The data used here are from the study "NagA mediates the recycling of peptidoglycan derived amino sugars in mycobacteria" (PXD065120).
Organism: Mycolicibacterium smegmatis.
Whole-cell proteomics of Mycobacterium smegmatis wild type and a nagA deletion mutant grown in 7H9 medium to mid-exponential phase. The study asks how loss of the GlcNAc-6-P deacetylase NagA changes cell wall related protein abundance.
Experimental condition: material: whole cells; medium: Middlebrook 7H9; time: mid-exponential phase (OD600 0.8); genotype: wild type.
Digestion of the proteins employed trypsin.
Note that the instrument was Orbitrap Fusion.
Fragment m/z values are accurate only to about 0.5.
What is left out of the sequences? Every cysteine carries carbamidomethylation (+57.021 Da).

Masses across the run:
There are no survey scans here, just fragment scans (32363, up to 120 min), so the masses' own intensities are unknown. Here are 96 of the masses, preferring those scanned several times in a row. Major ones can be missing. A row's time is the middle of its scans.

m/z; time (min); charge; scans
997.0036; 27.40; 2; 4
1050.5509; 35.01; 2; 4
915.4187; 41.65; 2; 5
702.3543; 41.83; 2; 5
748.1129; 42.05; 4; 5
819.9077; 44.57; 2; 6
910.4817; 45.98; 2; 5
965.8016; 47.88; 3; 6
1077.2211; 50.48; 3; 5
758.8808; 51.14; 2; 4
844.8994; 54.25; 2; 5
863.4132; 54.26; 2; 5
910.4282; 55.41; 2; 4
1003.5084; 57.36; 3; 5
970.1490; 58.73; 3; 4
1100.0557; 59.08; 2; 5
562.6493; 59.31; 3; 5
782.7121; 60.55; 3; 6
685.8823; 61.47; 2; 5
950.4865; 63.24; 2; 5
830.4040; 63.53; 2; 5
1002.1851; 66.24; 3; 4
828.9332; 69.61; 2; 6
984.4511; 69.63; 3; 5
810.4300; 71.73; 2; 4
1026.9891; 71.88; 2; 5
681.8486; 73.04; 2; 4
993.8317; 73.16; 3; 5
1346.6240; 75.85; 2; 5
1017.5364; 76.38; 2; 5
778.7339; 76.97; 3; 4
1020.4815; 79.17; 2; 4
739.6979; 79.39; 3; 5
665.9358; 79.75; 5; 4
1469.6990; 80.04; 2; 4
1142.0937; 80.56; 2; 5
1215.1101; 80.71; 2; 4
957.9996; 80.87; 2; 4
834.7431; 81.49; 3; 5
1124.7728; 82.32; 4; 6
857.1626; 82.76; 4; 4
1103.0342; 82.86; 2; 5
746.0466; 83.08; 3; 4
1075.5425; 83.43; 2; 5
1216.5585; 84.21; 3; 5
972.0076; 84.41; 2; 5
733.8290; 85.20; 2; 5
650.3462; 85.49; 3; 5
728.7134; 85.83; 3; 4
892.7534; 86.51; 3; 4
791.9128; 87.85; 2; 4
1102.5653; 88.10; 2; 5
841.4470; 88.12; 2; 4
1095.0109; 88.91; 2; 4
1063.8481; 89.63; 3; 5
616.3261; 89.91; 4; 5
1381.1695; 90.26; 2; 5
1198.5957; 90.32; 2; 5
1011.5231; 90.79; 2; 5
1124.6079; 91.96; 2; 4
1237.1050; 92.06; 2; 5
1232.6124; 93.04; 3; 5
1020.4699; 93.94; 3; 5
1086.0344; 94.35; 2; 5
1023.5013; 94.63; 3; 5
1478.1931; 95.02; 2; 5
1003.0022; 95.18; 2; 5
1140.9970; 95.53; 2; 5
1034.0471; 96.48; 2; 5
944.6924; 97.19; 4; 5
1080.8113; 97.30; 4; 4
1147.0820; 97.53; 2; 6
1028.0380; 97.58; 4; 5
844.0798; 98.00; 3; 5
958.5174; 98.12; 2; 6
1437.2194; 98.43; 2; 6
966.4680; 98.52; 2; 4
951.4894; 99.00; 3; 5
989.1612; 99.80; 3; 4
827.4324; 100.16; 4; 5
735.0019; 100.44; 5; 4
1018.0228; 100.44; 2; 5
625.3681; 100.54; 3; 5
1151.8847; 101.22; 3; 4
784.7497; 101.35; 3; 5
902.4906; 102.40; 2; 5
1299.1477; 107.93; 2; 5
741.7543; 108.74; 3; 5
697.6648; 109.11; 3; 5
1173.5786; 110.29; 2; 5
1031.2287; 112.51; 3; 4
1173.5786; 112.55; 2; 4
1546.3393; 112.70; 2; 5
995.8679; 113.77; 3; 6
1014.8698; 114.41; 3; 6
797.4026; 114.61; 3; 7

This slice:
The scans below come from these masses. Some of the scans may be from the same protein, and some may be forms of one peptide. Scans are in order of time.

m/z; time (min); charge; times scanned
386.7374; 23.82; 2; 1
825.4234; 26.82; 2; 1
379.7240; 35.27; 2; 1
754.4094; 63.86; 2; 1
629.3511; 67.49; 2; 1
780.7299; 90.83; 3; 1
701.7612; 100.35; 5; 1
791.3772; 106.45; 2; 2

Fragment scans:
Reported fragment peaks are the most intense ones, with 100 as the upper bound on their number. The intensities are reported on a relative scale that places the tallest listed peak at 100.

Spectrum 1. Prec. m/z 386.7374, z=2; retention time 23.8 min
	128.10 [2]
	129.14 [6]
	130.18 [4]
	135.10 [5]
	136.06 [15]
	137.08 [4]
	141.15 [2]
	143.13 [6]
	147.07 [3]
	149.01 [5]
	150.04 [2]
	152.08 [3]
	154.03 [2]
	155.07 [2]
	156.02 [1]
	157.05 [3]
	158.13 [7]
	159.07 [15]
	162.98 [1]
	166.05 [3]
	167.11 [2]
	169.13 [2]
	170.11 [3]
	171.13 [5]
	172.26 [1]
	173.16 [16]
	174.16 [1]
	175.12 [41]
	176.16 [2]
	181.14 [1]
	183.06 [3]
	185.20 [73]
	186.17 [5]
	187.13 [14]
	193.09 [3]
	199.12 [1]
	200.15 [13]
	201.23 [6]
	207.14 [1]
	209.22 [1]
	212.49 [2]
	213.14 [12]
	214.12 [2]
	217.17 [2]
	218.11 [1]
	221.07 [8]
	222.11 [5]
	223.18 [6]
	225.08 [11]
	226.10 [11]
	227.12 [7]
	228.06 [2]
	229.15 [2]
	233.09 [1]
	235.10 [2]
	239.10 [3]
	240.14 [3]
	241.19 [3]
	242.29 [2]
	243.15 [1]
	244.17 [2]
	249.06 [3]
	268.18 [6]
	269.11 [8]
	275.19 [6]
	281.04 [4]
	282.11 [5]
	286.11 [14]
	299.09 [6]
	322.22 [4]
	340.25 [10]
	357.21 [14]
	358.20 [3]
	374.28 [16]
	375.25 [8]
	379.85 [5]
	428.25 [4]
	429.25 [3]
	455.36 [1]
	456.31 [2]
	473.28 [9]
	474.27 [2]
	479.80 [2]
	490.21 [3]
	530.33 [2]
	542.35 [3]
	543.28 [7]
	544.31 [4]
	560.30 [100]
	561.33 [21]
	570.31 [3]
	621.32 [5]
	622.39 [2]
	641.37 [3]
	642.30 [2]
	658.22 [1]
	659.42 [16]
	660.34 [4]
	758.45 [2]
What it could be:
1. LVSVAQR (0.85)
Fragment annotation:
* 158.13 = y1-NH3
* 175.12 = y1
* 185.20 = a2
* 213.14 = b2
* 282.11 = b3-H2O
* 286.11 = y2-NH3
* 357.21 = y3-NH3
* 358.20 = y3-NH3 isotope
* 374.28 = y3
* 456.31 = y4-NH3
* 473.28 = y4
* 474.27 = y4 isotope
* 542.35 = y5-H2O
* 543.28 = y5-NH3
* 560.30 = y5
* 561.33 = y5 isotope
* 641.37 = y6-H2O
* 659.42 = y6
* 660.34 = y6 isotope

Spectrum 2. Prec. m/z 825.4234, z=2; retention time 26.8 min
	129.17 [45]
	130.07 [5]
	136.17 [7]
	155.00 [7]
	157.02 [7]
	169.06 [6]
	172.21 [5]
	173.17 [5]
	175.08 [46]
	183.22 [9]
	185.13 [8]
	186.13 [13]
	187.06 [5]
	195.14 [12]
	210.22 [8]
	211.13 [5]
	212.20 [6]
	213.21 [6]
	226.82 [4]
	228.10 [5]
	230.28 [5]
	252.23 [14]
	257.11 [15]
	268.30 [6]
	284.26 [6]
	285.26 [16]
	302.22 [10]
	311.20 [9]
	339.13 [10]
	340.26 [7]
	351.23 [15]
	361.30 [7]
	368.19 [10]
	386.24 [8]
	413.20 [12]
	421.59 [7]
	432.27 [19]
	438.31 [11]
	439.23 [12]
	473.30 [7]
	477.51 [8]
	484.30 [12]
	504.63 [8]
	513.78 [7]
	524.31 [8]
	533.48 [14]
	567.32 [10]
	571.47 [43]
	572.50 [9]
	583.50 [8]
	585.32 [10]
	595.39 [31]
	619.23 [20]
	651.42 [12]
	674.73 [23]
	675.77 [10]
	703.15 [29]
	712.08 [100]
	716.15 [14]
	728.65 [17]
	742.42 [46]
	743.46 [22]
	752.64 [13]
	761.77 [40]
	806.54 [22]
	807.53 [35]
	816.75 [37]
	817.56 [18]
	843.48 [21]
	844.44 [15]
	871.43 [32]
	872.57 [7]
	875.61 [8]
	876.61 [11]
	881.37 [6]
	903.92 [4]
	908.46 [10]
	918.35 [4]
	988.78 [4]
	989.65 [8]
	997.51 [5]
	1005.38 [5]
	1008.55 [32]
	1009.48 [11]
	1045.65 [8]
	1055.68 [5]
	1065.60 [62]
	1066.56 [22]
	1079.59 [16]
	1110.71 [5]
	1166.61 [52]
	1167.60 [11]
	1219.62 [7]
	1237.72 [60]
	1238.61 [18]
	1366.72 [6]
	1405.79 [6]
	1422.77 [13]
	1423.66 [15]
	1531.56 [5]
What it could be:
1. KVGQATGHEFYASVR (0.99)
Fragment annotation:
* 136.17 = Y immonium
* 175.08 = y1
* 210.22 = b2-H2O
* 228.10 = b2
* 257.11 = y2-NH3 or a3
* 268.30 = b3-NH3
* 285.26 = b3
* 361.30 = y3
* 413.20 = b4
* 432.27 = y4
* 484.30 = b5
* 524.31 = y9-H2O^2+
* 533.48 = y9^2+
* 567.32 = b6-H2O
* 585.32 = b6
* 595.39 = y5
* 712.08 = y13^2+
* 742.42 = y6
* 743.46 = y6 isotope
* 761.77 = y14^2+
* 816.75 = prec-H2O^2+
* 871.43 = y7
* 872.57 = y7 isotope
* 908.46 = b9
* 1008.55 = y8
* 1009.48 = y8 isotope
* 1055.68 = b10
* 1065.60 = y9
* 1066.56 = y9 isotope
* 1166.61 = y10
* 1167.60 = y10 isotope
* 1219.62 = y11-H2O
* 1237.72 = y11
* 1238.61 = y11 isotope
* 1405.79 = y13-NH3
* 1422.77 = y13

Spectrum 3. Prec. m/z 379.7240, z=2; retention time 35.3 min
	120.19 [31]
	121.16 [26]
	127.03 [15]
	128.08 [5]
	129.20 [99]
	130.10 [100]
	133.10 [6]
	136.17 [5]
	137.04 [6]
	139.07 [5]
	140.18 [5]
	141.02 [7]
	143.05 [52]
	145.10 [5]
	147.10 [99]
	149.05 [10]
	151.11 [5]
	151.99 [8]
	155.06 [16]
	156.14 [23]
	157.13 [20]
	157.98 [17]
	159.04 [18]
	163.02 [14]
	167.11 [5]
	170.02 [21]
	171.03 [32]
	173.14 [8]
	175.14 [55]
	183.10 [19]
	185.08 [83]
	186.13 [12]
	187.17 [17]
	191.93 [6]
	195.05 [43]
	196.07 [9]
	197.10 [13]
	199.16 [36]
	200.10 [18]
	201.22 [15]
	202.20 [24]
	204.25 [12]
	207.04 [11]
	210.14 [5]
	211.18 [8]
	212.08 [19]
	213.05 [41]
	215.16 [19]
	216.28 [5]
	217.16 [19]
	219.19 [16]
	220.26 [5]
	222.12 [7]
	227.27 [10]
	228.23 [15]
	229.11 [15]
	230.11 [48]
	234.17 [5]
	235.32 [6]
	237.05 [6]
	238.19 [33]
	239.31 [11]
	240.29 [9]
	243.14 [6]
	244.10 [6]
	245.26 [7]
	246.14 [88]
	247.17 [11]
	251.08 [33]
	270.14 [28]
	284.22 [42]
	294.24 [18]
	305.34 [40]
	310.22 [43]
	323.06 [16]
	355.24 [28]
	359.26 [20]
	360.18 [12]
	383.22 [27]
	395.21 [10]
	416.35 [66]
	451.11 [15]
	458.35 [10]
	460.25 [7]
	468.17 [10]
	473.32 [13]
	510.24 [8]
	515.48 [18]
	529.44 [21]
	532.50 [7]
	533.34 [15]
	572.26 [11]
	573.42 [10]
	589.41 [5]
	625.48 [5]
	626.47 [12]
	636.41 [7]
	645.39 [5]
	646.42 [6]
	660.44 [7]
What it could be:
1. DNLGLVK (0.99)
Fragment annotation:
* 129.20 = y1-H2O
* 147.10 = y1
* 202.20 = a2
* 212.08 = b2-H2O
* 213.05 = b2-NH3
* 228.23 = y2-H2O
* 230.11 = b2
* 246.14 = y2
* 359.26 = y3
* 383.22 = b4-NH3
* 416.35 = y4
* 529.44 = y5

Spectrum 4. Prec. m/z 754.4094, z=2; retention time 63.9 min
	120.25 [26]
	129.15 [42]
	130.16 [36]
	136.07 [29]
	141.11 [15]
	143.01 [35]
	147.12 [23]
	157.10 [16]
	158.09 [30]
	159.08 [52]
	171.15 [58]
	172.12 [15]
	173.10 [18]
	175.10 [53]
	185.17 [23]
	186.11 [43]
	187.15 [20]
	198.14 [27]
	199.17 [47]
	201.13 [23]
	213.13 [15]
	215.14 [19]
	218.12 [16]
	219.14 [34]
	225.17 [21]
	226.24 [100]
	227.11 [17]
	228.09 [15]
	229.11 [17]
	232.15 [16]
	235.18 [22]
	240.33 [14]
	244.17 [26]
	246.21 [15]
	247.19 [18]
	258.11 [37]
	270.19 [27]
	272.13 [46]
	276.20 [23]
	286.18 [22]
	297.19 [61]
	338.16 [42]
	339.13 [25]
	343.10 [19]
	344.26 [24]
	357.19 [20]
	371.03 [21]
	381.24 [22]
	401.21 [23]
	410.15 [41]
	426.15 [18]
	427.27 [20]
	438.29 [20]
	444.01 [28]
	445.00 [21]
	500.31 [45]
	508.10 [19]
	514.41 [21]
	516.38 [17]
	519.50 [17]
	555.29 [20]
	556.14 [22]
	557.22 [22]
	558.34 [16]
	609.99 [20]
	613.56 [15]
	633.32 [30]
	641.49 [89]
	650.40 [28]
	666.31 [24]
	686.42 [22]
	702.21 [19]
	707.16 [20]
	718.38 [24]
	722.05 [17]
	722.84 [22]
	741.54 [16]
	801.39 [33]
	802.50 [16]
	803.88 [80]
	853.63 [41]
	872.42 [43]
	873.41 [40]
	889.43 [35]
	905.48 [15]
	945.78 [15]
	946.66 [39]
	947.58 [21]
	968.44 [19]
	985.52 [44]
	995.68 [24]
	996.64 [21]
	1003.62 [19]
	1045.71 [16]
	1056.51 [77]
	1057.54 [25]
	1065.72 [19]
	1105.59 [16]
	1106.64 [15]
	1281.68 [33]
What it could be:
1. IIPQALADADVEPR (0.99)
Fragment annotation:
* 157.10 = y1-H2O
* 175.10 = y1
* 199.17 = a2
* 272.13 = y2
* 401.21 = y3
* 500.31 = y4
* 641.49 = y12^2+
* 686.42 = y6
* 801.39 = y7
* 802.50 = y7 isotope
* 872.42 = y8
* 968.44 = y9-NH3
* 985.52 = y9
* 1056.51 = y10
* 1057.54 = y10 isotope
* 1281.68 = y12

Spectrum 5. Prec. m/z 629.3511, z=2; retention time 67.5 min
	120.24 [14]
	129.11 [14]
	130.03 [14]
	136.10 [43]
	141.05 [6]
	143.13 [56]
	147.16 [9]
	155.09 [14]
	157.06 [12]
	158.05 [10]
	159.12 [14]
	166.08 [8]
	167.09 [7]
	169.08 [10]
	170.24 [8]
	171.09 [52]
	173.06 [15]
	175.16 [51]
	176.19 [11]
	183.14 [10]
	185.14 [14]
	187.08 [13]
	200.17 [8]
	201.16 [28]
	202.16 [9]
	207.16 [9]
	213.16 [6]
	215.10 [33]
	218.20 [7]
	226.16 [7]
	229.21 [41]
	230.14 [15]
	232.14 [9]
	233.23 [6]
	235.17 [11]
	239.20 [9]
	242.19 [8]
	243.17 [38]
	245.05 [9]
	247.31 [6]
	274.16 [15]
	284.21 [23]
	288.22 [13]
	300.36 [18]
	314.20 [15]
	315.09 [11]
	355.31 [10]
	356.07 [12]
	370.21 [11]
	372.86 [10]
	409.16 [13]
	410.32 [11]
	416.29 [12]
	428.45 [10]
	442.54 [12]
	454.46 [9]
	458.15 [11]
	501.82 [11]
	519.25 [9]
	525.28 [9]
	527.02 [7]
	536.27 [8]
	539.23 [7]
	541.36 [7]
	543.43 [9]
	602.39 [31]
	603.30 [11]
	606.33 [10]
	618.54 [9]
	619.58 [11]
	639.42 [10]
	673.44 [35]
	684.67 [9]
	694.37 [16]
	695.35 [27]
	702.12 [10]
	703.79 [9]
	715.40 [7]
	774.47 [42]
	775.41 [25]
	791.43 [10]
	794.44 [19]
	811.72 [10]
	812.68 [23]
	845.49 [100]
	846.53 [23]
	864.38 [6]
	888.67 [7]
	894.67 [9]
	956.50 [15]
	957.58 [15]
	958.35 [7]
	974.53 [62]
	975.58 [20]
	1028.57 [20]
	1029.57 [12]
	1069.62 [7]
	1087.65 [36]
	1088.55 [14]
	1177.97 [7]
What it could be:
1. AVLEATAWQIR (0.99)
Fragment annotation:
* 143.13 = a2
* 159.12 = W immonium
* 171.09 = b2
* 175.16 = y1
* 284.21 = b3
* 288.22 = y2
* 416.29 = y3
* 602.39 = y4
* 603.30 = y4 isotope
* 673.44 = y5
* 774.47 = y6
* 775.41 = y6 isotope
* 845.49 = y7
* 846.53 = y7 isotope
* 956.50 = y8-H2O
* 974.53 = y8
* 975.58 = y8 isotope
* 1069.62 = y9-H2O
* 1087.65 = y9
* 1088.55 = y9 isotope

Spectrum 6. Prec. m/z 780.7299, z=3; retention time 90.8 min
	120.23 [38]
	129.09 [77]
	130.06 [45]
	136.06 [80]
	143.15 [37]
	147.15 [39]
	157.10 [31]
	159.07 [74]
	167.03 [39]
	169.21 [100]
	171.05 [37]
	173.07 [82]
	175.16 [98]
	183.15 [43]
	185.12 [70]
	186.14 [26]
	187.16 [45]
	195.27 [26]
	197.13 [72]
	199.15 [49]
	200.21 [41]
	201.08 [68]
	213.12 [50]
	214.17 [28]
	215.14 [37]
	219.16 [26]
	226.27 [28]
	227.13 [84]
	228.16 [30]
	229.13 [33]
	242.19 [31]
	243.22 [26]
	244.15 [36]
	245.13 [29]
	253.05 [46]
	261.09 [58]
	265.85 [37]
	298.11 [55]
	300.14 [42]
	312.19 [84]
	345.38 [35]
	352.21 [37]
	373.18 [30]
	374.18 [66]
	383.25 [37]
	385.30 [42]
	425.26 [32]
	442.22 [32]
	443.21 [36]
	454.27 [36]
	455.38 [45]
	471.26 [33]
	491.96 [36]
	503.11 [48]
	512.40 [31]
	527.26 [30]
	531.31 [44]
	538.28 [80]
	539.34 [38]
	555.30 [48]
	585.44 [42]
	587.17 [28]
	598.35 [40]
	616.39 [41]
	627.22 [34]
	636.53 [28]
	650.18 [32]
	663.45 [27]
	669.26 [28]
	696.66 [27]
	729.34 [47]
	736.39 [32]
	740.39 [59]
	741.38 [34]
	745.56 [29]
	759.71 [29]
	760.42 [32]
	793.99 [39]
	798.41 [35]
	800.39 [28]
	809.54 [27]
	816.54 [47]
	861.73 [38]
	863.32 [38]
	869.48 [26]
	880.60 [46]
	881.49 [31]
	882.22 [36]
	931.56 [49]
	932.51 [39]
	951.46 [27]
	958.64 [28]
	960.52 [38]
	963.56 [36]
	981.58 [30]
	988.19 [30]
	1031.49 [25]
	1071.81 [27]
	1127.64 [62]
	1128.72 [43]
What it could be:
1. SVVHDMAGTTVDPVDSLIELGGK (0.99)
Fragment annotation:
* 147.15 = y1
* 159.07 = a2
* 187.16 = b2
* 261.09 = y3
* 374.18 = y4
* 503.11 = y5
* 538.28 = b5
* 539.34 = b5 isotope
* 616.39 = y6
* 669.26 = b6
* 696.66 = b14-H2O^2+
* 729.34 = y7
* 740.39 = b7
* 741.38 = b7 isotope
* 816.54 = y8
* 931.56 = y9
* 981.58 = b10-H2O
* 1031.49 = b20-H2O^2+
* 1127.64 = y11
* 1128.72 = y11 isotope

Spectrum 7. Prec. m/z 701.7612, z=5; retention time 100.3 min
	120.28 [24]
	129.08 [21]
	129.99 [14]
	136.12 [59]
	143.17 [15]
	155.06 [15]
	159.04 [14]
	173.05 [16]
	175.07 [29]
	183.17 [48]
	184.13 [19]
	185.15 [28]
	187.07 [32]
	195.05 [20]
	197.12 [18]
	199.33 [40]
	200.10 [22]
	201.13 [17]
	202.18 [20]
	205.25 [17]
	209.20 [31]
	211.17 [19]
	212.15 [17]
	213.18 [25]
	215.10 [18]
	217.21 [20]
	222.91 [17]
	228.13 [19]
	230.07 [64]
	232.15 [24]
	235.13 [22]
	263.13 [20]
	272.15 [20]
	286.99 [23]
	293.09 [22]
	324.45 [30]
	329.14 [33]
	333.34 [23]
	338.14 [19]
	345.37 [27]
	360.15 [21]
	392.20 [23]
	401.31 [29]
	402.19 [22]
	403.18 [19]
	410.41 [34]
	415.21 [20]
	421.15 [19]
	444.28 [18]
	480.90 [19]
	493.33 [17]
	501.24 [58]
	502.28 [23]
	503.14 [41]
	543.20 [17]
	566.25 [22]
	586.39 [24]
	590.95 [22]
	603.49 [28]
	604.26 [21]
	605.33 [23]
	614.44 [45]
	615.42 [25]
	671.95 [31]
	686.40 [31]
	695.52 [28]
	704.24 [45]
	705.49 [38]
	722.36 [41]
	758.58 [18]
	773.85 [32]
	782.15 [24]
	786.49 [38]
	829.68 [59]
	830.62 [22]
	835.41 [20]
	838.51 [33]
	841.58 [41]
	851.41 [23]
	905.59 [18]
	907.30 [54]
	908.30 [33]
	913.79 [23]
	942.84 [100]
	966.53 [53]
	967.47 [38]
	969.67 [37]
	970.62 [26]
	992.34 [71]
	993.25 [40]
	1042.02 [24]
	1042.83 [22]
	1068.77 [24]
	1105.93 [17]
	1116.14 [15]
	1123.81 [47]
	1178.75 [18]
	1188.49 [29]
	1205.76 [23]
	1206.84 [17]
What it could be:
1. TQFGSSGGPLAQEYVVAHEFGHHVQNLLGVLGR (0.99)
Fragment annotation:
* 136.12 = Y immonium
* 175.07 = y1
* 202.18 = a2
* 222.91 = y4^2+
* 230.07 = b2
* 232.15 = y2
* 345.37 = y3
* 444.28 = y4
* 501.24 = y5
* 502.28 = y5 isotope
* 603.49 = y11^2+
* 614.44 = y6
* 671.95 = y12^2+
* 722.36 = b8
* 841.58 = y8
* 907.30 = y16^2+
* 942.84 = y17^2+
* 966.53 = y27^3+
* 969.67 = y9
* 970.62 = y9 isotope
* 992.34 = y18^2+
* 1068.77 = y10
* 1205.76 = y11
* 1206.84 = y11 isotope

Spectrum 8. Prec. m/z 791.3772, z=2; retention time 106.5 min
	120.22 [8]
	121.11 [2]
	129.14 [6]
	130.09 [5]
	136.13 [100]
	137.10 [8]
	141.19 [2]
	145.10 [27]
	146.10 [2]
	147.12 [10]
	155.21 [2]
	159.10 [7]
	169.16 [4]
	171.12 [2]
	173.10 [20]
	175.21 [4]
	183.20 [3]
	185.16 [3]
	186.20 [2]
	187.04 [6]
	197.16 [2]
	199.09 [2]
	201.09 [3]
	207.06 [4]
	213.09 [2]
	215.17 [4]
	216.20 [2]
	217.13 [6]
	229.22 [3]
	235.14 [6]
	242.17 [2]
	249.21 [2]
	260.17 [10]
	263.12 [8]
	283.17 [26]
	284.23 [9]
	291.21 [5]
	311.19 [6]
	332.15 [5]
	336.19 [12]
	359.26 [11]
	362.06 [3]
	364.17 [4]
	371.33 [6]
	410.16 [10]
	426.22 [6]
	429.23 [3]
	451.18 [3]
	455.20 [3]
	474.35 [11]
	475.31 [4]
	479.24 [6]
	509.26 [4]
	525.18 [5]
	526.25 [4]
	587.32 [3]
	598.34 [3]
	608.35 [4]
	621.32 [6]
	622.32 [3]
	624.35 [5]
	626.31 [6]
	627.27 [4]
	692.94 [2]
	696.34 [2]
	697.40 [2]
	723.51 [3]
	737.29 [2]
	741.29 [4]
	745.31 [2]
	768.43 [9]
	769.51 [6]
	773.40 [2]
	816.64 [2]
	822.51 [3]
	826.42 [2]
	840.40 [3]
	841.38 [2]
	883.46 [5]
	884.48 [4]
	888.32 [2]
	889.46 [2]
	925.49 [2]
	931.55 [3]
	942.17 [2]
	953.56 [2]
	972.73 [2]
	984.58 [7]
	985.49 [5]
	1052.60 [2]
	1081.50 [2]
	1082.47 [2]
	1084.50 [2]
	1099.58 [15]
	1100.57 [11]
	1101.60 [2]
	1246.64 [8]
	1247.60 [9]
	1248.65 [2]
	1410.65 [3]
What it could be:
1. TAYFDTDFFDVLK (0.99)
Fragment annotation:
* 120.22 = F immonium
* 129.14 = y1-H2O
* 136.13 = Y immonium
* 145.10 = a2
* 147.12 = y1
* 173.10 = b2
* 242.17 = y2-H2O
* 260.17 = y2
* 336.19 = b3
* 359.26 = y3
* 455.20 = a4
* 474.35 = y4
* 475.31 = y4 isotope
* 598.34 = b5
* 621.32 = y5
* 622.32 = y5 isotope
* 768.43 = y6
* 769.51 = y6 isotope
* 883.46 = y7
* 984.58 = y8
* 985.49 = y8 isotope
* 1081.50 = y9-H2O
* 1099.58 = y9
* 1100.57 = y9 isotope
* 1246.64 = y10

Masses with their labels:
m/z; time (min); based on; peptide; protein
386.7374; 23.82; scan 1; LVSVAQR; glpK
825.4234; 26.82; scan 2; KVGQATGHEFYASVR; engA
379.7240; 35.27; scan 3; DNLGLVK; glpK
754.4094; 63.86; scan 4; IIPQALADADVEPR; glpK
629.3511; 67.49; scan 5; AVLEATAWQIR; glpK
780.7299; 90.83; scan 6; SVVHDMAGTTVDPVDSLIELGGK; engA
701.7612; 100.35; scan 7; TQFGSSGGPLAQEYVVAHEFGHHVQNLLGVLGR; Metallopeptidase, zinc binding (A0QWN0)
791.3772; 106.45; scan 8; TAYFDTDFFDVLK; Metallopeptidase, zinc binding (A0QWN0)

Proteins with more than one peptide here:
- Scans 1, 3, 4 and 5: 4 peptides of Glycerol kinase (glpK, A0R726). These scans cover residues 27-33, 59-72, 319-325 and 380-390 of its 505 residues.
- Scans 2 and 6: 2 peptides of GTPase Der (engA, I7FF59). These scans cover residues 235-257 and 270-284 of its 471 residues.
- Scans 7 and 8: 2 peptides of Metallopeptidase, zinc binding (MSMEG_3000, A0QWN0). These scans cover residues 140-185 of its 297 residues.